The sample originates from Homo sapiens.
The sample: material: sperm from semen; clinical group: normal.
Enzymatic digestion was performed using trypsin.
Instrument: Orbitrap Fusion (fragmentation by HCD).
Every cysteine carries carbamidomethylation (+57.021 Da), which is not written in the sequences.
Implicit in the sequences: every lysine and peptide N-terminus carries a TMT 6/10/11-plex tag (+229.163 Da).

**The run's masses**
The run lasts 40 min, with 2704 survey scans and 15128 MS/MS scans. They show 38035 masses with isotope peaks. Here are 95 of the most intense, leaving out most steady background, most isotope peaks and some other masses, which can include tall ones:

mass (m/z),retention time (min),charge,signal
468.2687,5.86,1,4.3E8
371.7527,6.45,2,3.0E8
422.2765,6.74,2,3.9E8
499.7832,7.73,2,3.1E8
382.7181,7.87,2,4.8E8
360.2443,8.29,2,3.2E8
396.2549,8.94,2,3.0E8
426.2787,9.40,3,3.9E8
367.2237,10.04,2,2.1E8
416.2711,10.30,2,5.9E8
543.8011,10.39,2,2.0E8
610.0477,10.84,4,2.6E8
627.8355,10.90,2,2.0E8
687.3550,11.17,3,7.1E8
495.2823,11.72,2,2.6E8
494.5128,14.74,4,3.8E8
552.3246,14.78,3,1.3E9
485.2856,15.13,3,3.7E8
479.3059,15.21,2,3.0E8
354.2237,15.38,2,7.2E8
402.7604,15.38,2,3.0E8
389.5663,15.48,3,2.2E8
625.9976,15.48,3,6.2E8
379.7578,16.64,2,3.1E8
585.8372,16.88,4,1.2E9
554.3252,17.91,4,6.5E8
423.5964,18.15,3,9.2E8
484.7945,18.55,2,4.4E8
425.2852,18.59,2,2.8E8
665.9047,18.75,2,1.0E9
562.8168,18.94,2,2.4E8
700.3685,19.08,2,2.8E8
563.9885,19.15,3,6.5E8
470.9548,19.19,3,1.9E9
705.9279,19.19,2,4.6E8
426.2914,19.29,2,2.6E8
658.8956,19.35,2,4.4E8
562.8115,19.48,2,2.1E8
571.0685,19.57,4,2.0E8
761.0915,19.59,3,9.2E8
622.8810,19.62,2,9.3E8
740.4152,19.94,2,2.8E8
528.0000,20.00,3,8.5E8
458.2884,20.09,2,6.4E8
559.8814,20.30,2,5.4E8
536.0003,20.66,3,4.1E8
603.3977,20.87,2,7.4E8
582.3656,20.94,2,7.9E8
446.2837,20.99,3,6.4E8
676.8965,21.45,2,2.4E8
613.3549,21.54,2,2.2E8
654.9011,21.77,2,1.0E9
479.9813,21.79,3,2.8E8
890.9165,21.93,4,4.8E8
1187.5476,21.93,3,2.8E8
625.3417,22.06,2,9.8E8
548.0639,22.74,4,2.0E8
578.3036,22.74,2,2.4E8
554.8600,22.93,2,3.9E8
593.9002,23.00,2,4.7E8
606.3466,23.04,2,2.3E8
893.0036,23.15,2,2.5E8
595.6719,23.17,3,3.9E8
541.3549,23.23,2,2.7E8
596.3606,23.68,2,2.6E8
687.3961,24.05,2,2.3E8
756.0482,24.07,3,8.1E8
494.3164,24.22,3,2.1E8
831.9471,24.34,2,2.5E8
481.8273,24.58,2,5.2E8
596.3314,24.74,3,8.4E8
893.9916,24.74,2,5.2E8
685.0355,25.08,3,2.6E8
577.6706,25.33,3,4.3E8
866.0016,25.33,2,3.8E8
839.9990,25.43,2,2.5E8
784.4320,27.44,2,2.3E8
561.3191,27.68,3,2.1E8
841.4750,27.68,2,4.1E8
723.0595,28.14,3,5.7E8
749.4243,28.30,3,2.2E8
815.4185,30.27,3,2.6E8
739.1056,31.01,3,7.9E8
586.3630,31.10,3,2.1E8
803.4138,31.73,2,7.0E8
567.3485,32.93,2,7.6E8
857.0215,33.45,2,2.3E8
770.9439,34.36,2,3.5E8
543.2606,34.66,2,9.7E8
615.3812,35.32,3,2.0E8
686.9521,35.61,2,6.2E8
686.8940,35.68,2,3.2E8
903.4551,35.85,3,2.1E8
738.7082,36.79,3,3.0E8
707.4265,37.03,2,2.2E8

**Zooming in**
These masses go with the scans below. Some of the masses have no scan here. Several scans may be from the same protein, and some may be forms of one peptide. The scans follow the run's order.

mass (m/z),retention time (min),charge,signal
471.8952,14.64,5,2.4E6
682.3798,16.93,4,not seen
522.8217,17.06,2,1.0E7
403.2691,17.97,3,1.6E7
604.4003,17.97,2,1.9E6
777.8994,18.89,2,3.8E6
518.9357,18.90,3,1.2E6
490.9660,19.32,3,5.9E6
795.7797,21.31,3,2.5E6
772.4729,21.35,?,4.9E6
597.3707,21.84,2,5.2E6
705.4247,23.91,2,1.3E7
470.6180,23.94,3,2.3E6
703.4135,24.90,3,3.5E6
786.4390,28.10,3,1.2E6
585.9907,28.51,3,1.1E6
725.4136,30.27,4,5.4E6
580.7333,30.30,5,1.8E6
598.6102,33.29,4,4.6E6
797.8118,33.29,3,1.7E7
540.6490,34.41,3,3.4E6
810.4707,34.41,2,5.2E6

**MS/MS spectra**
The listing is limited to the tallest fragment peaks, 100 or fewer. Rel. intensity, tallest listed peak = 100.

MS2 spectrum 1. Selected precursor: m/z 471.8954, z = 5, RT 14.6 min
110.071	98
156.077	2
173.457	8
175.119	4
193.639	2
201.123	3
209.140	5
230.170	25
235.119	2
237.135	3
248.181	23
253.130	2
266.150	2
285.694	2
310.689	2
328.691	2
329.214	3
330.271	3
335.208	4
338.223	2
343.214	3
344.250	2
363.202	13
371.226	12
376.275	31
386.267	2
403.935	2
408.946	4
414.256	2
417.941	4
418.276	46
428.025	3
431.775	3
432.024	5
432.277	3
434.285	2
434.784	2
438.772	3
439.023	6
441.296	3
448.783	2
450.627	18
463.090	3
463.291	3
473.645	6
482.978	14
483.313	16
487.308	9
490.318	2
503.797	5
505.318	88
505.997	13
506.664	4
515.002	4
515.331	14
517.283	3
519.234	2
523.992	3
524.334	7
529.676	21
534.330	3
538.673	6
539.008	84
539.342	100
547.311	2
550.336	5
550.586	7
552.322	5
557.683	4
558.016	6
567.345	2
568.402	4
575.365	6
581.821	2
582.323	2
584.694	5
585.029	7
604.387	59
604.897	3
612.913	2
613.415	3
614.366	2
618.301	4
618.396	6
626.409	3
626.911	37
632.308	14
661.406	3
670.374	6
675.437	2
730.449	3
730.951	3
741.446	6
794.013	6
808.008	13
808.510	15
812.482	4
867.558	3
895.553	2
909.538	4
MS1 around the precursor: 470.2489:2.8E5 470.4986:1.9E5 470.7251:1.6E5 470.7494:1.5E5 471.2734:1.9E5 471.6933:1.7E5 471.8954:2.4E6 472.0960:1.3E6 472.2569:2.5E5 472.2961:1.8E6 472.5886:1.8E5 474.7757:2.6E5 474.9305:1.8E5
Peak labels: y(1) +K at 376.28, y(2) +E at 505.32, y(3) +V at 604.39, y(4) +H at 741.45, y(4) 2+ at 371.23, y(5) +A at 812.48, y(6) +P at 909.54, y(7) 2+ +P at 503.80, y(8) 2+ +P at 552.32, y(9) 2+ +K at 730.95, y(11) 3+ +PI at 557.68, b(1) +R at 386.27, b(1) 2+ at 193.64, b(4) 2+ +PTT at 343.21, b(6) +PI at 895.55, b(7) 2+ +K at 626.91, b(7) 3+ at 418.28, b(8) 2+ +P at 675.44, b(8) 3+ at 450.63, b(9) 3+ +P at 482.98, b(10) 3+ +P at 515.33, b(11) 2+ +A at 808.01, b(11) 3+ at 539.01, b(12) 3+ +H at 584.69, y(2)-H2O at 487.31, b(3)-NH3 at 567.35, b(7)-NH3 2+ at 618.40, a(6) at 867.56, internal-HV-CO at 209.14, internal-HV at 237.14, internal-PPA at 266.15, internal-PPPA at 363.20, internal-PIK at 568.40, H immonium at 110.07, tag ion at 230.17, b(9) 3+ 13C at 483.31, b(11) 3+ 13C at 539.34, y(11) 3+ 13C at 558.02, b(12) 3+ 13C at 585.03, b(11) 2+ 13C at 808.51
ID: RPTTPIKPPPAHVEK [99%]
From: Fibrous sheath-interacting protein 2 (FSIP2, Q5CZC0)

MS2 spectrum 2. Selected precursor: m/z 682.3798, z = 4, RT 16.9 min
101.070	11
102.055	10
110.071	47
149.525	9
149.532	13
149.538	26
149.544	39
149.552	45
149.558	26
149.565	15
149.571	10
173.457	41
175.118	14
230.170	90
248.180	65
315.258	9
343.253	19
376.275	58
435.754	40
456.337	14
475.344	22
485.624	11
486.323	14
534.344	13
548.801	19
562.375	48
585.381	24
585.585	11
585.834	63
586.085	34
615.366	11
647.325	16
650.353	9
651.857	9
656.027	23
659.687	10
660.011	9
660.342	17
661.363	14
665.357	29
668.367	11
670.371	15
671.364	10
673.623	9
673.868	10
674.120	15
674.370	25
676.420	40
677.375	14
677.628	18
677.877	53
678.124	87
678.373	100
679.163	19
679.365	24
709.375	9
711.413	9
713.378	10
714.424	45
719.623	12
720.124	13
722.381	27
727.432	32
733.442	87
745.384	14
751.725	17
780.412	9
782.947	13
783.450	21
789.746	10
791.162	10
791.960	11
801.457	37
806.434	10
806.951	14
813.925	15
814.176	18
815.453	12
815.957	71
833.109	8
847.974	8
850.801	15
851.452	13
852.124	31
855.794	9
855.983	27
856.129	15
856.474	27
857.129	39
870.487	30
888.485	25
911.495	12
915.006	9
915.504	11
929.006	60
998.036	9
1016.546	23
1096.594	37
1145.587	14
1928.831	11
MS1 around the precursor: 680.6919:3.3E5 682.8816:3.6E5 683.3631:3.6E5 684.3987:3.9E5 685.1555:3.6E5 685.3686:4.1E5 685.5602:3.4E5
Peak labels: y(1) +K at 376.28, y(2) +V at 475.34, y(3) +S at 562.38, y(4) +N at 676.42, y(5) +G at 733.44, y(6) 2+ +H at 435.75, y(8) +PE at 1096.59, y(8) 2+ at 548.80, y(9) 2+ +K at 727.43, y(11) 2+ +EQ at 855.98, b(1) +I at 343.25, b(2) +L at 456.34, b(3) +E at 585.38, b(4) +E at 714.42, b(5) +S at 801.46, b(6) +S at 888.49, b(7) +Q at 1016.55, b(8) +E at 1145.59, b(10) 2+ +QK at 815.96, b(12) 2+ +PE at 929.01, b(13) 3+ +H at 665.36, b(15) 3+ +GN at 722.38, y(10)-NH3 2+ at 782.95, y(12)-NH3 2+ at 911.50, y(14)-H2O 2+ at 998.04, b(5)-H2O at 783.45, b(10)-H2O 2+ at 806.95, a(1) at 315.26, parent-H2O 4+ at 677.88, parent-NH3 4+ at 678.12, internal-QK at 486.32, internal-EQK at 615.37, Q immonium at 101.07, E immonium at 102.06, H immonium at 110.07, tag ion at 230.17, parent-NH3 4+ 13C at 678.37
ID: ILEESSQEQKPEHGNSVK [99%]
From: Fibrous sheath-interacting protein 2 (FSIP2, Q5CZC0)

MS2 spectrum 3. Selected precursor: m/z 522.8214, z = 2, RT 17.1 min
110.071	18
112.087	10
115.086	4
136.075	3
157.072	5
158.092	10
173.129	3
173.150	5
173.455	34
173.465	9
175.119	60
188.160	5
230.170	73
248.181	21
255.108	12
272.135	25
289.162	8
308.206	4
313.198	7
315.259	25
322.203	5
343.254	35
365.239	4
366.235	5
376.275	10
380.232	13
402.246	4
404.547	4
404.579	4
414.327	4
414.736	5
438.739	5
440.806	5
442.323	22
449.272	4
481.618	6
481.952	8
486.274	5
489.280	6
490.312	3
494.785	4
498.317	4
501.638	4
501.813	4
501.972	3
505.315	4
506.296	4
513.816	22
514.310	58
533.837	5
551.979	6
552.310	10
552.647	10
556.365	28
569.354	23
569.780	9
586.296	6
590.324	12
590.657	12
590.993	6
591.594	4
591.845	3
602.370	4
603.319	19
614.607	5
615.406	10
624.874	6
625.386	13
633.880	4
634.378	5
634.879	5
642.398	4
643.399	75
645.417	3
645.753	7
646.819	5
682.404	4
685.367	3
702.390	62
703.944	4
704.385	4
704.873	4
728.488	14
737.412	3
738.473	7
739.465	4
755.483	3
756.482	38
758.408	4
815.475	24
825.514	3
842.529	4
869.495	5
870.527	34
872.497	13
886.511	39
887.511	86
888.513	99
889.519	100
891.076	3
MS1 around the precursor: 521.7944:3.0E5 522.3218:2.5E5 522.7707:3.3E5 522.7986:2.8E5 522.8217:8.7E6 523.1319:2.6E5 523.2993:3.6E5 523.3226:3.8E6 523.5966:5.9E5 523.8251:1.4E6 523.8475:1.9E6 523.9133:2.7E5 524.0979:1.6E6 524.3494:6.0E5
Peak labels: y(1) +R at 175.12, y(2) +N at 289.16, y(3) +I at 402.25, y(4) +S at 489.28, y(5) +N at 603.32, y(6) +V at 702.39, b(1) +I at 343.25, b(2) +V at 442.32, b(3) +N at 556.37, b(4) +S at 643.40, b(5) +I at 756.48, b(6) +N at 870.53, y(1)-NH3 at 158.09, y(2)-NH3 at 272.14, y(5)-NH3 at 586.30, y(6)-NH3 at 685.37, b(4)-H2O at 625.39, b(5)-H2O at 738.47, a(1) at 315.26, a(2) at 414.33, a(4) at 615.41, a(5) at 728.49, a(6) at 842.53, parent-H2O 2+ at 513.82, parent-NH3 2+ at 514.31, R-NH3 immonium at 112.09, tag ion at 230.17
ID: IVNSINR [99%]
From: Fibrous sheath-interacting protein 2 (FSIP2, Q5CZC0)

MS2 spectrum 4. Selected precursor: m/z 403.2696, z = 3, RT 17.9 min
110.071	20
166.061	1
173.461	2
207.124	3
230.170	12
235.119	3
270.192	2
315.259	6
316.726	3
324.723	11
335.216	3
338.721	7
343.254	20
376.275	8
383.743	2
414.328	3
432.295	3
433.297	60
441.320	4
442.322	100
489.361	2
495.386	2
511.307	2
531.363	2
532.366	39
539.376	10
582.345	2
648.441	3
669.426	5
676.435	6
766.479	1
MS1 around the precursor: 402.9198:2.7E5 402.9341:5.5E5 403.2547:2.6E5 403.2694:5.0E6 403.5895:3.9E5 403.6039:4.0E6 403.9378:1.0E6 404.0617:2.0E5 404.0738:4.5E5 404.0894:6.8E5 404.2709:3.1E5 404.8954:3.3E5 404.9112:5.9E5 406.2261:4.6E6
Peak labels: y(1) +K at 376.28, y(2) +G at 433.30, y(3) +V at 532.37, y(4) +H at 669.43, y(4) 2+ at 335.22, y(5) +P at 766.48, y(5) 2+ at 383.74, b(1) +I at 343.25, b(2) +V at 442.32, b(3) +P at 539.38, b(4) +H at 676.44, b(4) 2+ at 338.72, a(1) at 315.26, a(2) at 414.33, a(4) at 648.44, internal-PH-CO at 207.12, internal-PH at 235.12, H immonium at 110.07, tag ion at 230.17
ID: IVPHVGK [99%]
From: Fibrous sheath-interacting protein 2 (FSIP2, Q5CZC0)

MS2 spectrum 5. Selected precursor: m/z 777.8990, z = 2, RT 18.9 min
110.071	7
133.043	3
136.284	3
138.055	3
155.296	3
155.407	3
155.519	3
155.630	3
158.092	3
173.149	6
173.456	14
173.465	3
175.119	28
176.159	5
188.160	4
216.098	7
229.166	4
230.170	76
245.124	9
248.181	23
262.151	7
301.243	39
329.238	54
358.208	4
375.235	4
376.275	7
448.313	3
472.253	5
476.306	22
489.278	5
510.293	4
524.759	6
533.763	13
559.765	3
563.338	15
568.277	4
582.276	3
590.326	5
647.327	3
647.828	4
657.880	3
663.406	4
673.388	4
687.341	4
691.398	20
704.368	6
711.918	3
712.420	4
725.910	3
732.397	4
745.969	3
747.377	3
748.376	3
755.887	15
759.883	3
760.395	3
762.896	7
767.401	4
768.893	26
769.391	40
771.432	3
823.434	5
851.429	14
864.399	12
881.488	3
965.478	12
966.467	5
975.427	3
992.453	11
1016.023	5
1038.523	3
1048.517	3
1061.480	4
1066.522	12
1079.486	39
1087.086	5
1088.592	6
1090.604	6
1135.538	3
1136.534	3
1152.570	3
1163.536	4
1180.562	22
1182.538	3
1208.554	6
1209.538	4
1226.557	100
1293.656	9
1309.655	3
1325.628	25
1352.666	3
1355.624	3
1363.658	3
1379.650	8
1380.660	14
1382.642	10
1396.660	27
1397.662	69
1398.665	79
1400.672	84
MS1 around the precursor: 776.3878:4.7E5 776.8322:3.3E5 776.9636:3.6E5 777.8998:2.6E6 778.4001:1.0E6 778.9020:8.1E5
Peak labels: y(1) +R at 175.12, y(2) +S at 262.15, y(3) +I at 375.24, y(4) +N at 489.28, y(5) +T at 590.33, y(6) +N at 704.37, y(7) +C at 864.40, y(8) +Q at 992.45, y(9) +S at 1079.49, y(10) +F at 1226.56, b(1) +V at 329.24, b(2) +F at 476.31, b(3) +S at 563.34, b(4) +Q at 691.40, b(5) +C at 851.43, b(6) +N at 965.48, b(7) +T at 1066.52, b(8) +N at 1180.56, b(9) +I at 1293.66, y(1)-NH3 at 158.09, y(2)-NH3 at 245.12, y(3)-NH3 at 358.21, y(4)-NH3 at 472.25, y(6)-NH3 at 687.34, y(8)-NH3 at 975.43, y(9)-H2O at 1061.48, y(10)-H2O at 1208.55, y(10)-NH3 at 1209.54, b(4)-H2O at 673.39, b(7)-H2O at 1048.52, b(8)-NH3 at 1163.54, b(10)-NH3 at 1363.66, a(1) at 301.24, a(2) at 448.31, a(4) at 663.41, a(5) at 823.43, a(7) at 1038.52, a(8) at 1152.57, parent-H2O 2+ at 768.89, parent-NH3 2+ at 769.39, internal-SQ at 216.10, C(cam) immonium at 133.04, tag ion at 230.17
ID: VFSQCNTNISR [99%]
From: Fibrous sheath-interacting protein 2 (FSIP2, Q5CZC0)

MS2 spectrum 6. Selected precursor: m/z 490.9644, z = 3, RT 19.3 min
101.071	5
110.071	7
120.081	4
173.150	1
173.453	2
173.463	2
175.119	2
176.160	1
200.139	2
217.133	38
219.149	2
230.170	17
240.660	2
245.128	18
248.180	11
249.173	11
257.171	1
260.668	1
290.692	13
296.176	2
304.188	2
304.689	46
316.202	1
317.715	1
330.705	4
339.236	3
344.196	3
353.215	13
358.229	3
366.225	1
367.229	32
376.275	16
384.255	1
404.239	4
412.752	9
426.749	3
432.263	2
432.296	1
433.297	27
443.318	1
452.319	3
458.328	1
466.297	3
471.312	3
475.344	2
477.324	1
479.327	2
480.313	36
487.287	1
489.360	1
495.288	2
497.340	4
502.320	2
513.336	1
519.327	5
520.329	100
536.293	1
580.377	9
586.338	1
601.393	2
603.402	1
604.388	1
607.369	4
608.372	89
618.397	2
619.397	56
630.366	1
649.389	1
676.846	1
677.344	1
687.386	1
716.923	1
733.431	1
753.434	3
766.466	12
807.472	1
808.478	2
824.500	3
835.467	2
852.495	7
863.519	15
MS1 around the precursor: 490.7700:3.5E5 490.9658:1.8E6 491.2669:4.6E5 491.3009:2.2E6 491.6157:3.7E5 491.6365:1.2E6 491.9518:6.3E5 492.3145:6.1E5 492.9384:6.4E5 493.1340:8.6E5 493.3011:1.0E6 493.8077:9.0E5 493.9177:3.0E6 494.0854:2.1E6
Peak labels: y(1) +K at 376.28, y(2) +G at 433.30, y(3) +S at 520.33, y(3) 2+ at 260.67, y(4) +V at 619.40, y(5) +F at 766.47, y(6) +P at 863.52, y(6) 2+ at 432.26, b(1) +H at 367.23, b(2) +L at 480.31, b(2) 2+ at 240.66, b(3) +Q at 608.37, b(3) 2+ at 304.69, b(4) 2+ +P at 353.22, b(5) +F at 852.50, b(5) 2+ at 426.75, y(3)-H2O at 502.32, y(4)-H2O at 601.39, y(7)-H2O 2+ at 487.29, b(3)-NH3 2+ at 296.18, b(5)-NH3 at 835.47, a(1) at 339.24, a(2) at 452.32, a(3) at 580.38, a(5) at 824.50, internal-PF-CO at 217.13, internal-PF at 245.13, internal-PFV at 344.20, Q immonium at 101.07, H immonium at 110.07, F immonium at 120.08, tag ion at 230.17
ID: HLQPFVSGK [99%]
From: Fibrous sheath-interacting protein 2 (FSIP2, Q5CZC0)

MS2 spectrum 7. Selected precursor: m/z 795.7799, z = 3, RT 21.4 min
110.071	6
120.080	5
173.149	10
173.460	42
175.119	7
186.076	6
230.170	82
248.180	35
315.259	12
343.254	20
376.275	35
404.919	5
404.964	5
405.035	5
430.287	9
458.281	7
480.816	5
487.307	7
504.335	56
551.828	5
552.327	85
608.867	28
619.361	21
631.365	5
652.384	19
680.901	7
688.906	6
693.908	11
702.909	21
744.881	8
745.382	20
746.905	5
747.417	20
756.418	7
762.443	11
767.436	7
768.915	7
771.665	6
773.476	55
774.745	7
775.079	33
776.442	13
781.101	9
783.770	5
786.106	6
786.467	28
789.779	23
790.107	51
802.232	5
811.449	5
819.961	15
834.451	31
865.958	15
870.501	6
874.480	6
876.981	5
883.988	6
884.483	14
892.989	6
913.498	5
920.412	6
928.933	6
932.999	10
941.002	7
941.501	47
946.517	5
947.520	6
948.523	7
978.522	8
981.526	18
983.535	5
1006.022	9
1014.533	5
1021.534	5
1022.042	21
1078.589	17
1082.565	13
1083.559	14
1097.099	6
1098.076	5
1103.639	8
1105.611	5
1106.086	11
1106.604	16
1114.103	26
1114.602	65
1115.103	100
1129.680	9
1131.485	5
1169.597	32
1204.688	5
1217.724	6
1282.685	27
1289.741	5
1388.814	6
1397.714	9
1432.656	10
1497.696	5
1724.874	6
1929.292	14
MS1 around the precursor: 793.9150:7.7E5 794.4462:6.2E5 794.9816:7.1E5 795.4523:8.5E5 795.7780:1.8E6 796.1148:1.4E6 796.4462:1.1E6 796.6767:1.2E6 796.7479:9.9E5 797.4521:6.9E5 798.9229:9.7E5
Peak labels: y(1) +K at 376.28, y(2) +Q at 504.34, y(3) +D at 619.36, y(4) +Q at 747.42, y(5) +S at 834.45, y(6) +F at 981.53, y(7) +T at 1082.57, y(8) +S at 1169.60, y(9) +I at 1282.69, y(10) +D at 1397.71, y(13) 2+ +SNK at 978.52, y(14) 2+ +S at 1022.04, b(1) +L at 343.25, b(2) +S at 430.29, b(4) +SN at 631.37, b(6) +KD at 1103.64, b(6) 2+ at 552.33, b(7) 2+ +I at 608.87, b(8) 2+ +S at 652.38, b(9) 2+ +T at 702.91, b(10) 2+ +F at 776.44, b(11) 2+ +S at 819.96, b(12) 2+ +Q at 883.99, b(13) 2+ +D at 941.50, y(2)-NH3 at 487.31, b(9)-H2O 2+ at 693.91, b(10)-H2O 2+ at 767.44, b(11)-NH3 2+ at 811.45, b(13)-NH3 2+ at 933.00, a(1) at 315.26, parent-H2O 3+ at 789.78, parent-NH3 3+ at 790.11, F immonium at 120.08, tag ion at 230.17, y(7) 13C at 1083.56
ID: LSSNKDISTFSQDQK [99%]
From: Fibrous sheath-interacting protein 2 (FSIP2, Q5CZC0)

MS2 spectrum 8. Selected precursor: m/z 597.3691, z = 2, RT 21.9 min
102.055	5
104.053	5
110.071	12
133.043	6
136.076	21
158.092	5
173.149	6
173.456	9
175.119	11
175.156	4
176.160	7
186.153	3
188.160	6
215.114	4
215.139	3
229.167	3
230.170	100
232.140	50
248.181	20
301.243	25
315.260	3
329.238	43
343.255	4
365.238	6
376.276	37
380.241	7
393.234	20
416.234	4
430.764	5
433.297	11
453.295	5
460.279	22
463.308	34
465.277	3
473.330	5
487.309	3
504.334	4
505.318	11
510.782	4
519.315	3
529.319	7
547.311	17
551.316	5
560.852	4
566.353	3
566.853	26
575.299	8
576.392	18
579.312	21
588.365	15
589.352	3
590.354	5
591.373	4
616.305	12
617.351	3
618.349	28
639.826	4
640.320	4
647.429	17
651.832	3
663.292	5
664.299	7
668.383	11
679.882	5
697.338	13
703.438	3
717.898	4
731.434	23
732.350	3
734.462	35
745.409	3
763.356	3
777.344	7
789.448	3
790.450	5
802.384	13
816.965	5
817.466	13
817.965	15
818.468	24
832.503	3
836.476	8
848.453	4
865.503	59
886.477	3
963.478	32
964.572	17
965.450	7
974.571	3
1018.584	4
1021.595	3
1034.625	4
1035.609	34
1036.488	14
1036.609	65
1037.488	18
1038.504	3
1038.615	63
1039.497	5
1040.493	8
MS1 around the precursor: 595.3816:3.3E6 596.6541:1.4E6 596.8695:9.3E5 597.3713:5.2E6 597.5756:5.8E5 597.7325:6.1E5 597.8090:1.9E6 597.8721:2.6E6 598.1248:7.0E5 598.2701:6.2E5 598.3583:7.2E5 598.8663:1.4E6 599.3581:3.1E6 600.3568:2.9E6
Peak labels: y(1) +K at 376.28, y(2) +S at 463.31, y(3) +I at 576.39, y(4) +A at 647.43, y(5) +S at 734.46, y(6) +M at 865.50, b(1) +V at 329.24, b(2) +M at 460.28, b(3) +S at 547.31, b(4) +A at 618.35, b(5) +I at 731.43, b(6) +S at 818.47, a(1) at 301.24, a(3) at 519.32, a(4) at 590.35, a(5) at 703.44, parent-H2O 2+ at 588.37, M immonium at 104.05, tag ion at 230.17
ID: VMSAISK [99%]
From: Fibrous sheath-interacting protein 2 (FSIP2, Q5CZC0)

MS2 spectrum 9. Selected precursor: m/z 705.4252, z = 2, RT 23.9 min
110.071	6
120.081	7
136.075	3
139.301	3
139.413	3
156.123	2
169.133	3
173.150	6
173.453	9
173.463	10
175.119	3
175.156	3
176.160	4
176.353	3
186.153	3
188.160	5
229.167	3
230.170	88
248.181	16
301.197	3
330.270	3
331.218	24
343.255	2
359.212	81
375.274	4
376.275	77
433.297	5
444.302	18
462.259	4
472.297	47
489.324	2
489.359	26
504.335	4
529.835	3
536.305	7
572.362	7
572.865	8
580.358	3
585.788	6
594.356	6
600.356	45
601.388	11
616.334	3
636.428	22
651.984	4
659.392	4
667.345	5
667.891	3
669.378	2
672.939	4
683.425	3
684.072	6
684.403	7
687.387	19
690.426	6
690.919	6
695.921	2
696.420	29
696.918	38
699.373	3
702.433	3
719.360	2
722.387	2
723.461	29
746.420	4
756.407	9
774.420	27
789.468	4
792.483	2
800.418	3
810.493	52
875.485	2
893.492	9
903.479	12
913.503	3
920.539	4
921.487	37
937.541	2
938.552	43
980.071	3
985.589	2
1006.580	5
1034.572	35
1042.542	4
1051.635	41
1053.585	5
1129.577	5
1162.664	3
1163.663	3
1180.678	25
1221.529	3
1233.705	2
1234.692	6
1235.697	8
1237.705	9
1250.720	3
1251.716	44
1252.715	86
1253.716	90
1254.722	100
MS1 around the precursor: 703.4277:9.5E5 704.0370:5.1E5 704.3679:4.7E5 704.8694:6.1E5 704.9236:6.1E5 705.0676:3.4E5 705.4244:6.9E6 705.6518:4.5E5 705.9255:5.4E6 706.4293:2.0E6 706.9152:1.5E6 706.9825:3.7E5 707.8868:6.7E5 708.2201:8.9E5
Peak labels: y(1) +K at 376.28, y(2) +I at 489.36, y(3) +F at 636.43, y(4) +S at 723.46, y(5) +S at 810.49, y(6) +Q at 938.55, y(7) +I at 1051.64, b(1) +E at 359.21, b(2) +I at 472.30, b(3) +Q at 600.36, b(4) +S at 687.39, b(5) +S at 774.42, b(6) +F at 921.49, b(7) +I at 1034.57, y(5)-H2O at 792.48, y(6)-H2O at 920.54, b(4)-H2O at 669.38, b(5)-H2O at 756.41, b(6)-H2O at 903.48, a(1) at 331.22, a(2) at 444.30, a(3) at 572.36, a(4) at 659.39, a(5) at 746.42, a(6) at 893.49, a(7) at 1006.58, parent-H2O 2+ at 696.42, F immonium at 120.08, tag ion at 230.17, parent-H2O 2+ 13C at 696.92
ID: EIQSSFIK [99%]
From: Fibrous sheath-interacting protein 2 (FSIP2, Q5CZC0)

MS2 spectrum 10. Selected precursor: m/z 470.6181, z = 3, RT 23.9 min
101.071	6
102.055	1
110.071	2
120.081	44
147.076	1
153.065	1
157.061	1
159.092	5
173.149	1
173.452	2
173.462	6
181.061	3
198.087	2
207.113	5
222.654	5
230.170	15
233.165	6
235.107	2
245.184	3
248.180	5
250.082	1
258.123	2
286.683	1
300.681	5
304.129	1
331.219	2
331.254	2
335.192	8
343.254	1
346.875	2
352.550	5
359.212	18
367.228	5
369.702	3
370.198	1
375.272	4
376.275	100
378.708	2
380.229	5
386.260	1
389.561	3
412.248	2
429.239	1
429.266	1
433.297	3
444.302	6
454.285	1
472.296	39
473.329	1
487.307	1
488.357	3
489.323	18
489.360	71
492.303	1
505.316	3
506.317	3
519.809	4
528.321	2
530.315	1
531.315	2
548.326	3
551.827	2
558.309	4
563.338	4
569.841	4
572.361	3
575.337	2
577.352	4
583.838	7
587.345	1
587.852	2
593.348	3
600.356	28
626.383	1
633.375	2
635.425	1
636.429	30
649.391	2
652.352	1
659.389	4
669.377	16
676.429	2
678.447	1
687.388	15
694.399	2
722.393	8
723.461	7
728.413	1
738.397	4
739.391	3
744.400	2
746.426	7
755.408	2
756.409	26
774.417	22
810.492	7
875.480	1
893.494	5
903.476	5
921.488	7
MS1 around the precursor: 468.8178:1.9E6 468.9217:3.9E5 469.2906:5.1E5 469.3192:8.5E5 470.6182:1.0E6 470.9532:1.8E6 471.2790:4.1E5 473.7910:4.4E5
The same neutral mass as scan 9, in a different charge state and at about the same time. Shared peaks include scan 9's b(4), b(5), b(6), y(1), y(2), y(3), y(4) and y(5).
Peak labels: y(1) +K at 376.28, y(2) +I at 489.36, y(2) 2+ at 245.18, y(3) +F at 636.43, y(4) +S at 723.46, y(5) +S at 810.49, b(1) +E at 359.21, b(2) +I at 472.30, b(3) +Q at 600.36, b(4) +S at 687.39, b(5) +S at 774.42, b(6) +F at 921.49, b(2)-H2O at 454.29, b(4)-H2O at 669.38, b(5)-H2O at 756.41, b(6)-H2O at 903.48, a(1) at 331.22, a(2) at 444.30, a(3) at 572.36, a(4) at 659.39, a(5) at 746.43, a(6) at 893.49, internal-SF-CO at 207.11, internal-SF at 235.11, Q immonium at 101.07, E immonium at 102.06, F immonium at 120.08, tag ion at 230.17
ID: EIQSSFIK [99%]
From: Fibrous sheath-interacting protein 2 (FSIP2, Q5CZC0)

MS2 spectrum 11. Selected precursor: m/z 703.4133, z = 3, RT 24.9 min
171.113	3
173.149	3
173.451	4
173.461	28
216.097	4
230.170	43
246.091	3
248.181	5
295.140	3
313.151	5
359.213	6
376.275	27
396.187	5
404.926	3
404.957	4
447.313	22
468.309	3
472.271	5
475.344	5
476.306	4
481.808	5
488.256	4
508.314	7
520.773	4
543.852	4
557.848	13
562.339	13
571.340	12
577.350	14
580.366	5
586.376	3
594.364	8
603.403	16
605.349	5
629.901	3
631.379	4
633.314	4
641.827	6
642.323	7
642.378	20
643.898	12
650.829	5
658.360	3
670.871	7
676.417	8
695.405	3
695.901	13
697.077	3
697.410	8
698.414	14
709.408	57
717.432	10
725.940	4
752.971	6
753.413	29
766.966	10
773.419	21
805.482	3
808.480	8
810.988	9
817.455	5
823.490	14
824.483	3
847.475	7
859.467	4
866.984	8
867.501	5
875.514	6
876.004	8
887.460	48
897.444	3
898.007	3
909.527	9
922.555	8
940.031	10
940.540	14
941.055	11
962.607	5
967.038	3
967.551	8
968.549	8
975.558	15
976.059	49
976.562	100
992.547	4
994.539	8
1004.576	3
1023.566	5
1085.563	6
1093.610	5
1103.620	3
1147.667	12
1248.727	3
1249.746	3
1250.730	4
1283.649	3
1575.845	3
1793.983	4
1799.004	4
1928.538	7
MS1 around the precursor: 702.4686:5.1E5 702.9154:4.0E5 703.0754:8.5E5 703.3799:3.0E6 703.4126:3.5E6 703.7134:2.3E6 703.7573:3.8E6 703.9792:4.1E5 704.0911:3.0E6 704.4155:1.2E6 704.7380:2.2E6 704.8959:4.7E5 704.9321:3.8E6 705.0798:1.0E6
Peak labels: y(1) +K at 376.28, y(2) +V at 475.34, y(3) +Q at 603.40, y(5) +ED at 847.48, y(6) +F at 994.54, y(7) +V at 1093.61, y(8) 2+ +K at 725.94, y(10) 2+ +GI at 810.99, y(11) 2+ +E at 875.51, b(1) +E at 359.21, b(2) +E at 488.26, b(4) +GI at 658.36, b(5) 2+ +K at 508.31, b(6) 2+ +V at 557.85, b(7) 2+ +F at 631.38, b(8) 2+ +E at 695.90, b(9) 2+ +D at 753.41, b(10) 2+ +Q at 817.46, b(11) 2+ +V at 866.98, y(3)-NH3 at 586.38, y(8)-NH3 2+ at 717.43, parent-H2O 3+ at 697.41, tag ion at 230.17
ID: EEGIKVFEDQVK [99%]
From: Fibrous sheath-interacting protein 2 (FSIP2, Q5CZC0)
Likely also present: FVEKPQVFVSNK [z=3] - b(2) at 476.31, y(3) at 577.35, b(3) at 605.35, y(4) at 676.42, y(5) at 823.49, y(6) at 922.56, b(4) at 962.61, y(8) at 1147.67

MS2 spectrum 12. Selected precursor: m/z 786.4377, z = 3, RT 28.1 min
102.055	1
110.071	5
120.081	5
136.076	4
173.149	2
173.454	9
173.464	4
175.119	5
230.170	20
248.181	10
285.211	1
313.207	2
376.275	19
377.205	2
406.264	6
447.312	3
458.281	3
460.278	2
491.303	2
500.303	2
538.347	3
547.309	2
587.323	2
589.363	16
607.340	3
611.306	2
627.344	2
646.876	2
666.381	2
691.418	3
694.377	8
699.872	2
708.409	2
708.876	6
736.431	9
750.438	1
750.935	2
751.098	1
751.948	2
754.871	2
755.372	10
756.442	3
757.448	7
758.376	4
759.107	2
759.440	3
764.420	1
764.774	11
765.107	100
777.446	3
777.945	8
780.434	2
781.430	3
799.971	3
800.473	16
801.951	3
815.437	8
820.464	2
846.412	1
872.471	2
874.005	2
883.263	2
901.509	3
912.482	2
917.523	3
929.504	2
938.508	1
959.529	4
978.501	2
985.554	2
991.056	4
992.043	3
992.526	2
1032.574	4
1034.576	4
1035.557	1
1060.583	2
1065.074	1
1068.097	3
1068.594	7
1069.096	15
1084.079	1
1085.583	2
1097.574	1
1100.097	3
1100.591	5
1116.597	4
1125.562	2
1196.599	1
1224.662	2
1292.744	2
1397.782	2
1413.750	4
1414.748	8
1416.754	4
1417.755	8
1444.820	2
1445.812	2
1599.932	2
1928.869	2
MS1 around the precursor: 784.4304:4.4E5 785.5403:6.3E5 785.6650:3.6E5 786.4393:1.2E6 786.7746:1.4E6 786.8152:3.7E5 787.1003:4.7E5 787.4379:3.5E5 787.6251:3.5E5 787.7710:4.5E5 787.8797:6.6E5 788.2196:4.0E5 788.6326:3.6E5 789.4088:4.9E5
Peak labels: y(1) +K at 376.28, y(2) +D at 491.30, y(4) +TV at 691.42, y(5) +E at 820.46, y(6) 2+ +K at 589.36, y(7) +D at 1292.74, y(7) 2+ at 646.88, y(9) 2+ +PI at 751.95, y(10) +P at 1599.93, y(10) 2+ at 800.47, y(11) 2+ +F at 874.01, y(12) 2+ +S at 917.52, y(13) 2+ +F at 991.06, b(1) +M(+15.99) at 377.21, b(3) +FS at 611.31, b(4) +F at 758.38, b(2)-CH4SO at 460.28, b(3)-CH4SO at 547.31, b(4)-CH4SO at 694.38, b(8)-CH4SO at 1116.60, parent-CH4SO 3+ at 765.11, parent-H2O 3+ at 780.43, E immonium at 102.06, F immonium at 120.08, tag ion at 230.17
ID: M(+15.99)FSFPPIDKETVDK [99%]
From: Fibrous sheath-interacting protein 2 (FSIP2, Q5CZC0)

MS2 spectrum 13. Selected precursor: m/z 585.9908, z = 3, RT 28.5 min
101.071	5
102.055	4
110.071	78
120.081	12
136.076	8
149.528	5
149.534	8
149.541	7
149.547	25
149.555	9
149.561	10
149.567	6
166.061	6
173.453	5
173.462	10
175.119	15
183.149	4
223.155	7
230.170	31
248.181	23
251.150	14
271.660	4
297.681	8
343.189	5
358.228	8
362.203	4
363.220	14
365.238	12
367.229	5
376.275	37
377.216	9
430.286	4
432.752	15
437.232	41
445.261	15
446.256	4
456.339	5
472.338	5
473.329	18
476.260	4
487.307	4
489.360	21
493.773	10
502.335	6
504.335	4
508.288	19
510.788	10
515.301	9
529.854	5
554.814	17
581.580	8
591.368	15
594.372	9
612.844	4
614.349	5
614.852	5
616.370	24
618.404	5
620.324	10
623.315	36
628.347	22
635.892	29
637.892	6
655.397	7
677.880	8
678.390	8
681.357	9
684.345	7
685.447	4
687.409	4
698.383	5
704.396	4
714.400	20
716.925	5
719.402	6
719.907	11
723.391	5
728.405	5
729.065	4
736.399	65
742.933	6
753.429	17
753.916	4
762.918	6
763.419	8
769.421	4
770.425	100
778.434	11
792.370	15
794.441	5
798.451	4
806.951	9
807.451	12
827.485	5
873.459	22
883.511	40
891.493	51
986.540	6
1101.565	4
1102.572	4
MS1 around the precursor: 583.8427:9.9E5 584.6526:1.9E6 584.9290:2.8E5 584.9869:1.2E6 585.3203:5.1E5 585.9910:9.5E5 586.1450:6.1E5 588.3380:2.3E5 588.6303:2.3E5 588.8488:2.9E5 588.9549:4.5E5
Peak labels: y(1) +R at 175.12, y(4) +SFV at 508.29, y(5) +D at 623.32, y(6) +L at 736.40, y(7) +H at 873.46, y(7) 2+ at 437.23, y(8) +I at 986.54, y(8) 2+ at 493.77, y(9) +D at 1101.57, b(1) +Q at 358.23, b(2) +S at 445.26, b(4) +PL at 655.40, b(5) +D at 770.43, b(6) +I at 883.51, b(7) 2+ +H at 510.79, Q immonium at 101.07, H immonium at 110.07, F immonium at 120.08, tag ion at 230.17, y(9) 13C at 1102.57
ID: QSPLDIHLDSFVR [99%]
From: Fibrous sheath-interacting protein 2 (FSIP2, Q5CZC0)
Likely also present: DGLAQLM(+15.99)CELK [z=3] - y(1) at 376.28, y(2) at 489.36, b(3) at 515.30, y(3) at 618.40, b(5) at 714.40, y(4) at 778.43, b(6) at 827.49

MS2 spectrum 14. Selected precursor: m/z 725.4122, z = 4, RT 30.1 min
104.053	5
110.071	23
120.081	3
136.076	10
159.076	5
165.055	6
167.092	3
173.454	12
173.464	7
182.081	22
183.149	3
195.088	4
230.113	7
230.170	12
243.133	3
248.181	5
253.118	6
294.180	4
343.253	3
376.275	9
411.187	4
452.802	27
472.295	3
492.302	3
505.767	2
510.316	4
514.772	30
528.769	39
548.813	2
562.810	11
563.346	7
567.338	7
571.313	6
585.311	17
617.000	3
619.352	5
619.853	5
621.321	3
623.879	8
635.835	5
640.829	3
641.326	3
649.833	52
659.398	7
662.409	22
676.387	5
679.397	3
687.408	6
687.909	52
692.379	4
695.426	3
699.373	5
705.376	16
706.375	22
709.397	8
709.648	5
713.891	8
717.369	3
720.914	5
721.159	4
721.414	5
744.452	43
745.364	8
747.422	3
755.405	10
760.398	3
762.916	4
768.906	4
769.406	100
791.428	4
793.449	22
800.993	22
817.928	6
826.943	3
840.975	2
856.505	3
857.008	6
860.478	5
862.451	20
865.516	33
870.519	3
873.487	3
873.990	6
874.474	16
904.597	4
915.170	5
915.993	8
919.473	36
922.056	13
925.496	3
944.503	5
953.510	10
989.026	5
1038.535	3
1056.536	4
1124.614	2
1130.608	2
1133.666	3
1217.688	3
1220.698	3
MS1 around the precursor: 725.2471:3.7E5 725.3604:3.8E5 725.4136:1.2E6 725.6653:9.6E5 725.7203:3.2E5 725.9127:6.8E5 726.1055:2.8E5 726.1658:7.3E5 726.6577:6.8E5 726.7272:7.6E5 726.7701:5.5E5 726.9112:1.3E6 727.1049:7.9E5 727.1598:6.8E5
Peak labels: y(1) +K at 376.28, y(4) +GNK at 904.60, y(4) 2+ at 452.80, y(5) 2+ +D at 510.32, y(6) +N at 1133.67, y(6) 2+ at 567.34, y(7) 2+ +I at 623.88, y(8) 2+ +A at 659.40, y(9) 2+ +G at 687.91, y(10) 2+ +L at 744.45, y(11) 2+ +I at 800.99, y(12) 2+ +E at 865.52, y(13) 2+ +L at 922.06, b(1) +L at 343.25, b(2) +E at 472.30, b(4) +GF at 676.39, b(5) +A at 747.42, b(6) +N(+0.98) at 862.45, b(7) +G at 919.47, b(8) +H at 1056.54, b(8) 2+ at 528.77, b(9) 2+ +L at 585.31, b(10) 2+ +E at 649.83, b(11) 2+ +I at 706.38, b(12) 2+ +L at 762.92, b(13) 2+ +G at 791.43, b(14) 2+ +A at 826.94, y(9)-NH3 2+ at 679.40, y(12)-H2O 2+ at 856.51, y(12)-NH3 2+ at 857.01, b(10)-H2O 2+ at 640.83, b(17)-H2O 2+ at 989.03, parent-H2O 4+ at 720.91, parent-NH3 4+ at 721.16, internal-GH-CO at 167.09, internal-GH at 195.09, internal-LE at 243.13, H immonium at 110.07, F immonium at 120.08, tag ion at 230.17, b(10)-H2O 2+ 13C at 641.33, parent-NH3 4+ 13C at 721.41
ID: LEGFAN(+0.98)GHLEILGAINDGNKK [99%]
From: Fibrous sheath-interacting protein 2 (FSIP2, Q5CZC0)

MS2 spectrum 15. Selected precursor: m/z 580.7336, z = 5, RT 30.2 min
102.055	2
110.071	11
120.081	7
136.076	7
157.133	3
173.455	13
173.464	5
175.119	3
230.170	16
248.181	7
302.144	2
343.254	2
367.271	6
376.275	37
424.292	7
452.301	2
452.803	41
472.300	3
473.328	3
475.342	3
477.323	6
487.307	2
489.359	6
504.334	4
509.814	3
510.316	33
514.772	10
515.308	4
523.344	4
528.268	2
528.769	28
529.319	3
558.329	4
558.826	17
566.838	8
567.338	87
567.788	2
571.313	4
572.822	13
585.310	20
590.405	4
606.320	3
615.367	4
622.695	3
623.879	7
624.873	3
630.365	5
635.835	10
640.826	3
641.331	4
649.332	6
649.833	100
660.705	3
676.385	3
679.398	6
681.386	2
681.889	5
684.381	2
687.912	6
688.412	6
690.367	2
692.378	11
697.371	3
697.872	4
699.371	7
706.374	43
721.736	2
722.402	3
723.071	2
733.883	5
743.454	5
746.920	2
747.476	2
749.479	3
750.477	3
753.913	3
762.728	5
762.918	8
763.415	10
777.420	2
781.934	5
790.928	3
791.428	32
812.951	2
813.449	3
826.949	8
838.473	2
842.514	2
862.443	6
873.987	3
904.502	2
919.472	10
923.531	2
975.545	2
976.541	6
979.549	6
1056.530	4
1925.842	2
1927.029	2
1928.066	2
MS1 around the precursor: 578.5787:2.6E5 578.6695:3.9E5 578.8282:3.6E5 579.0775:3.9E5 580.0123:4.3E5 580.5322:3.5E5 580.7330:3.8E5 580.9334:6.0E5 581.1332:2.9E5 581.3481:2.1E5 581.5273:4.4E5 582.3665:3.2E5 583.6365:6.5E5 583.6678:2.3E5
Peak labels: y(1) +K at 376.28, y(2) 2+ +K at 367.27, y(3) 2+ +N at 424.29, y(4) 2+ +G at 452.80, y(5) 2+ +D at 510.32, y(6) 2+ +N at 567.34, y(7) 2+ +I at 623.88, y(9) 2+ +GA at 687.91, b(1) +L at 343.25, b(2) +E at 472.30, b(3) +G at 529.32, b(4) +F at 676.39, b(6) +AN(+0.98) at 862.44, b(7) +G at 919.47, b(8) +H at 1056.53, b(8) 2+ at 528.77, b(9) 2+ +L at 585.31, b(10) 2+ +E at 649.83, b(11) 2+ +I at 706.37, b(12) 2+ +L at 762.92, b(13) 2+ +G at 791.43, b(14) 2+ +A at 826.95, y(6)-H2O 2+ at 558.33, y(6)-NH3 2+ at 558.83, y(7)-NH3 2+ at 615.37, y(9)-NH3 2+ at 679.40, b(10)-H2O 2+ at 640.83, b(11)-H2O 2+ at 697.37, b(12)-H2O 2+ at 753.91, E immonium at 102.06, H immonium at 110.07, F immonium at 120.08, tag ion at 230.17, b(10)-H2O 2+ 13C at 641.33, y(9) 2+ 13C at 688.41, b(11)-H2O 2+ 13C at 697.87, b(12) 2+ 13C at 763.42
ID: LEGFAN(+0.98)GHLEILGAINDGNKK isolated at M+1 [90%]
From: Fibrous sheath-interacting protein 2 (FSIP2, Q5CZC0)

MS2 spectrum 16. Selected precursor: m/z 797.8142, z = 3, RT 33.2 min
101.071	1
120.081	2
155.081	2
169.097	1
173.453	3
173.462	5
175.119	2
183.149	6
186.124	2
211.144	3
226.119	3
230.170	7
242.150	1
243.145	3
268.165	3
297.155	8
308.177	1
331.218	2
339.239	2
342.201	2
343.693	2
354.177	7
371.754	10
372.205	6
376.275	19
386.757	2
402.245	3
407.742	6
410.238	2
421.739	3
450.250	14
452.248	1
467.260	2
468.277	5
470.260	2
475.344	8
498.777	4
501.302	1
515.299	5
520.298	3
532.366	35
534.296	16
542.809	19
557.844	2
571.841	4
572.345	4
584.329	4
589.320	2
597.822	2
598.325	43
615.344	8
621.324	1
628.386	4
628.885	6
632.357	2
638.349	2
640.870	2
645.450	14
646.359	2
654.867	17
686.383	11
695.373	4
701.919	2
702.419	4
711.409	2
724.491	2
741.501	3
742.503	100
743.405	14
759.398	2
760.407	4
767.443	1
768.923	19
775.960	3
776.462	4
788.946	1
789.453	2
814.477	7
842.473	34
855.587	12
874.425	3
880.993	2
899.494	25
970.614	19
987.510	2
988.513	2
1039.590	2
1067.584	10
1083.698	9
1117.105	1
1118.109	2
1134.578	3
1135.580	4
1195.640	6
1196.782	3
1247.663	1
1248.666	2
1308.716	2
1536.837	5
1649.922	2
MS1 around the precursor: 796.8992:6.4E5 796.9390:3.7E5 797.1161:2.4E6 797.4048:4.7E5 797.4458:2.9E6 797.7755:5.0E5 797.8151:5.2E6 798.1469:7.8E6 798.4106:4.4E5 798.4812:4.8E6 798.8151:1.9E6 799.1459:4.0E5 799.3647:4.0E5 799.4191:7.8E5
Peak labels: y(1) +K at 376.28, y(2) +V at 475.34, y(3) +G at 532.37, y(4) +L at 645.45, y(5) +P at 742.50, y(5) 2+ at 371.75, y(6) +L at 855.59, y(7) +D at 970.61, y(8) +L at 1083.70, y(9) +L at 1196.78, b(1) +T at 331.22, b(2) +H at 468.28, b(3) +F at 615.34, b(3) 2+ at 308.18, b(4) +A at 686.38, b(4) 2+ at 343.69, b(5) +G at 743.41, b(5) 2+ at 372.21, b(6) +V at 842.47, b(6) 2+ at 421.74, b(7) +G at 899.49, b(7) 2+ at 450.25, b(8) 2+ +P at 498.78, b(9) +A at 1067.58, b(9) 2+ at 534.30, b(10) +Q at 1195.64, b(10) 2+ at 598.33, b(11) +L at 1308.72, b(11) 2+ at 654.87, b(12) 2+ +L at 711.41, b(13) +D at 1536.84, b(13) 2+ at 768.92, b(14) +L at 1649.92, b(10)-H2O 2+ at 589.32, b(11)-NH3 2+ at 646.36, b(13)-NH3 2+ at 760.41, a(6) at 814.48, a(9) at 1039.59, internal-GP at 155.08, internal-PA at 169.10, internal-LP-CO at 183.15, internal-LP at 211.14, internal-GPA at 226.12, internal-QL at 242.15, internal-PLG at 268.17, internal-PAQ at 297.16, internal-LLD at 342.20, internal-GPAQ at 354.18, internal-PAQL at 410.24, internal-QLLD at 470.26, internal-PAQLLD at 638.35, Q immonium at 101.07, F immonium at 120.08, tag ion at 230.17
ID: THFAGVGPAQLLDLPLGVK [99%]
From: Fibrous sheath-interacting protein 2 (FSIP2, Q5CZC0)
Likely also present: KNAPCILFIDEIDAVGR [z=3] - y(1) at 175.12, y(4) at 402.25, y(7) at 759.40, y(8) at 874.43, y(9) at 987.51, y(10) at 1134.58, y(11) at 1247.66

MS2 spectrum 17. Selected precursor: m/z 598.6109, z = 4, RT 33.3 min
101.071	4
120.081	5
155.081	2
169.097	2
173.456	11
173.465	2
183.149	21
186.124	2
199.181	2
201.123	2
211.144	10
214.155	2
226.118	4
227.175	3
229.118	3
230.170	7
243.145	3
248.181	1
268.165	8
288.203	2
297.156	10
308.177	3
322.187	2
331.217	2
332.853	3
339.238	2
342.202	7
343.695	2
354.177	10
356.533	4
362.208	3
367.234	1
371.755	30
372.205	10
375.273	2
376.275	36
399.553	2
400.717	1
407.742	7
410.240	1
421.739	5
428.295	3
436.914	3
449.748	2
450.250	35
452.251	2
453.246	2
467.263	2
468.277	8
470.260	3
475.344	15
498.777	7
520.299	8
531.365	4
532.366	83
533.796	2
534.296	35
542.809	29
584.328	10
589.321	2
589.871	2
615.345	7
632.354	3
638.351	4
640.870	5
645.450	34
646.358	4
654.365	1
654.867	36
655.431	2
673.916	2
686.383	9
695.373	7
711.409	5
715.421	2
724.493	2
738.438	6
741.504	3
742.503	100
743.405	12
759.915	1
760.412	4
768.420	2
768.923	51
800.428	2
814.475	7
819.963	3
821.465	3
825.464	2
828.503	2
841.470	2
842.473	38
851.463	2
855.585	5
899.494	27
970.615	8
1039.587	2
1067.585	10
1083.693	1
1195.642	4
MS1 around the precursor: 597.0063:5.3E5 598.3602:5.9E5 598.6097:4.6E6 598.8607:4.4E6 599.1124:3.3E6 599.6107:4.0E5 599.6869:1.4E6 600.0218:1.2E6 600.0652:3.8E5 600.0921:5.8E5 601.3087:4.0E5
The same neutral mass as scan 16, in a different charge state and at about the same time. The peaks in common include scan 16's y(2), y(3), y(4), y(5), y(5) 2+, y(6), y(7) and y(8).
Peak labels: y(1) +K at 376.28, y(2) +V at 475.34, y(3) +G at 532.37, y(4) +L at 645.45, y(5) +P at 742.50, y(5) 2+ at 371.76, y(6) +L at 855.59, y(6) 2+ at 428.30, y(7) +D at 970.62, y(8) +L at 1083.69, b(1) +T at 331.22, b(2) +H at 468.28, b(3) +F at 615.35, b(3) 2+ at 308.18, b(4) +A at 686.38, b(4) 2+ at 343.70, b(5) +G at 743.41, b(5) 2+ at 372.21, b(6) +V at 842.47, b(6) 2+ at 421.74, b(7) +G at 899.49, b(7) 2+ at 450.25, b(8) 2+ +P at 498.78, b(9) +A at 1067.59, b(9) 2+ at 534.30, b(10) +Q at 1195.64, b(11) 2+ +L at 654.87, b(12) 2+ +L at 711.41, b(13) 2+ +D at 768.92, b(14) 2+ +L at 825.46, b(10)-H2O 2+ at 589.32, b(11)-NH3 2+ at 646.36, b(13)-H2O 2+ at 759.92, b(13)-NH3 2+ at 760.41, a(6) at 814.48, a(9) at 1039.59, internal-GP at 155.08, internal-PA at 169.10, internal-LP-CO at 183.15, internal-LL-CO at 199.18, internal-LD-CO at 201.12, internal-LP at 211.14, internal-GPA at 226.12, internal-LL at 227.18, internal-LD at 229.12, internal-PLG at 268.17, internal-PAQ at 297.16, internal-LLD at 342.20, internal-GPAQ at 354.18, internal-PLGV at 367.23, internal-PAQL at 410.24, internal-QLLD at 470.26, internal-PAQLLD at 638.35, Q immonium at 101.07, F immonium at 120.08, tag ion at 230.17
ID: THFAGVGPAQLLDLPLGVK [99%]
From: Fibrous sheath-interacting protein 2 (FSIP2, Q5CZC0)

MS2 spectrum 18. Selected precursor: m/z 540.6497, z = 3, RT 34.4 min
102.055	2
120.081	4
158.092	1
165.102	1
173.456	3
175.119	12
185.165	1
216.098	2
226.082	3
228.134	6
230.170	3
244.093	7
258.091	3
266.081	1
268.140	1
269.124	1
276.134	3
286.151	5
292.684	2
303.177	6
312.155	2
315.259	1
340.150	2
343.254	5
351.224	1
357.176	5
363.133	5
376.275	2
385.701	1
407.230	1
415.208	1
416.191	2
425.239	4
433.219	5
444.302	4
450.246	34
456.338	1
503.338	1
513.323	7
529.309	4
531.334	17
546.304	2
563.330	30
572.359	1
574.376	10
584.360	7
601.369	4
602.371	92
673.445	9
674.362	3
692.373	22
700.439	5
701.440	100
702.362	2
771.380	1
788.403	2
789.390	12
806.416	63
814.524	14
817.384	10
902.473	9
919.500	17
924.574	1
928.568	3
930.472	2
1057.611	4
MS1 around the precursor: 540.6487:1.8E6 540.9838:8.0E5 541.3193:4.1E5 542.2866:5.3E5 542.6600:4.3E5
Peak labels: y(1) +R at 175.12, y(2) +Q at 303.18, y(3) +F at 450.25, y(4) +I at 563.33, y(5) +E at 692.37, y(6) +N at 806.42, y(7) +I at 919.50, b(1) +L at 343.25, b(2) +T at 444.30, b(3) +S at 531.33, b(4) +A at 602.37, b(5) +V at 701.44, b(6) +I at 814.52, b(7) +N at 928.57, b(8) +E at 1057.61, y(1)-NH3 at 158.09, y(2)-NH3 at 286.15, y(3)-NH3 at 433.22, y(4)-NH3 at 546.30, y(5)-H2O at 674.36, y(6)-H2O at 788.40, y(6)-NH3 at 789.39, y(7)-NH3 at 902.47, b(3)-H2O at 513.32, b(4)-H2O at 584.36, a(1) at 315.26, a(3) at 503.34, a(4) at 574.38, a(5) at 673.45, internal-NE-CO at 216.10, internal-NE-H2O at 226.08, internal-IN at 228.13, internal-NE at 244.09, internal-FQ at 276.13, internal-INE at 357.18, E immonium at 102.06, F immonium at 120.08, tag ion at 230.17
ID: LTSAVINEIFQR [99%]
From: Fibrous sheath-interacting protein 2 (FSIP2, Q5CZC0)

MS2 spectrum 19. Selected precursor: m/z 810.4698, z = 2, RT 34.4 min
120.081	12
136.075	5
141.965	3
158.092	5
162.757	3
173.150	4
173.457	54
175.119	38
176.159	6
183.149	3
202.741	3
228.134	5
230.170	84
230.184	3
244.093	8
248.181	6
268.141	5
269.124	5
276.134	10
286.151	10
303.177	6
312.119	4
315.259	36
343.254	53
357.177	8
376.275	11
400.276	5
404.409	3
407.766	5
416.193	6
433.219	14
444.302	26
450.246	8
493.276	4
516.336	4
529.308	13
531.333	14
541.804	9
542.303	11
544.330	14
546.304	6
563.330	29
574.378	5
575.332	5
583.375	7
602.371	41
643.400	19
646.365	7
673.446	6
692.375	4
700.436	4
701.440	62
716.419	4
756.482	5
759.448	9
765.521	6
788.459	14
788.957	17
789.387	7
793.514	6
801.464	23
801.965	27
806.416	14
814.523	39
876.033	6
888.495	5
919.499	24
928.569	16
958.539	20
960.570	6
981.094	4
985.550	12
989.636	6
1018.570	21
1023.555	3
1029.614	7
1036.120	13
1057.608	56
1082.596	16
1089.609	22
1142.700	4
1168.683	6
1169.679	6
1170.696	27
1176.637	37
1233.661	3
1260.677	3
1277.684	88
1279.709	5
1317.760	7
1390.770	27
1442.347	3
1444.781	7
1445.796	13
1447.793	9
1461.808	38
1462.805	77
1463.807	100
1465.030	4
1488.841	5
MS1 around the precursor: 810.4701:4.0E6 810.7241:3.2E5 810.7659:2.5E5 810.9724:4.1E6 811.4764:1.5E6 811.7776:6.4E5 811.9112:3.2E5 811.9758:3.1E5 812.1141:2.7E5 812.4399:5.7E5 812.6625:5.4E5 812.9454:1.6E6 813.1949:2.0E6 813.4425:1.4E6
Same neutral mass as scan 18, at another charge and at about the same time. The peaks in common include that scan's b(8), y(1), y(2), y(3), y(4), y(5), y(6) and y(7).
Peak labels: y(1) +R at 175.12, y(2) +Q at 303.18, y(3) +F at 450.25, y(4) +I at 563.33, y(5) +E at 692.38, y(6) +N at 806.42, y(7) +I at 919.50, y(8) +V at 1018.57, y(9) +A at 1089.61, y(10) +S at 1176.64, y(11) +T at 1277.68, b(1) +L at 343.25, b(2) +T at 444.30, b(3) +S at 531.33, b(4) +A at 602.37, b(5) +V at 701.44, b(6) +I at 814.52, b(7) +N at 928.57, b(8) +E at 1057.61, b(9) +I at 1170.70, b(10) +F at 1317.76, y(1)-NH3 at 158.09, y(2)-NH3 at 286.15, y(3)-NH3 at 433.22, y(4)-NH3 at 546.30, y(6)-NH3 at 789.39, a(1) at 315.26, a(4) at 574.38, a(5) at 673.45, a(8) at 1029.61, a(9) at 1142.70, parent-H2O 2+ at 801.46, internal-IN at 228.13, internal-NE at 244.09, internal-FQ at 276.13, internal-INE at 357.18, F immonium at 120.08, tag ion at 230.17, parent-H2O 2+ 13C at 801.97
ID: LTSAVINEIFQR [99%]
From: Fibrous sheath-interacting protein 2 (FSIP2, Q5CZC0)

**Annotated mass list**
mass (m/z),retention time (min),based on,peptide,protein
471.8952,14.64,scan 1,RPTTPIKPPPAHVEK,FSIP2
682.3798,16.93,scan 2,ILEESSQEQKPEHGNSVK,FSIP2
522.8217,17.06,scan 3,IVNSINR,FSIP2
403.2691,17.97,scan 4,IVPHVGK,FSIP2
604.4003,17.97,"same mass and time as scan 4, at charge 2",IVPHVGK,FSIP2
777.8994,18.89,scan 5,VFSQCNTNISR,FSIP2
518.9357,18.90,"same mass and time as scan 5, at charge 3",VFSQCNTNISR,FSIP2
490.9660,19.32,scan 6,HLQPFVSGK,FSIP2
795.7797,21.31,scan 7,LSSNKDISTFSQDQK,FSIP2
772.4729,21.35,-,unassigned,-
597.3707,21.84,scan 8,VMSAISK,FSIP2
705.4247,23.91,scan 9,EIQSSFIK,FSIP2
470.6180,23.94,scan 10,EIQSSFIK,FSIP2
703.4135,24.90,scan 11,EEGIKVFEDQVK,FSIP2
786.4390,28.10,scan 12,M(+15.99)FSFPPIDKETVDK,FSIP2
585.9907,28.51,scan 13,QSPLDIHLDSFVR,FSIP2
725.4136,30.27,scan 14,LEGFAN(+0.98)GHLEILGAINDGNKK,FSIP2
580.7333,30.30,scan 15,LEGFAN(+0.98)GHLEILGAINDGNKK isolated at M+1,FSIP2
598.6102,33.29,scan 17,THFAGVGPAQLLDLPLGVK,FSIP2
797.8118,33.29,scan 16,THFAGVGPAQLLDLPLGVK,FSIP2
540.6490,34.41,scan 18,LTSAVINEIFQR,FSIP2
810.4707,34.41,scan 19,LTSAVINEIFQR,FSIP2

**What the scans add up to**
- Scans 1, 2, 3, 4, 5, 6, 7, 8, 9, 10, 11, 12, 13, 14, 15, 16, 17, 18 and 19: 15 peptides of Fibrous sheath-interacting protein 2 (FSIP2, Q5CZC0). These scans cover residues 38-56, 594-608, 1085-1099, 1593-1613, 3879-3886, 4185-4191, 4298-4310, 4338-4344, 4588-4596, 5337-5350, 5949-5960, 6521-6527, 6677-6688, 6822-6839 and 6887-6897 of its 6907 residues.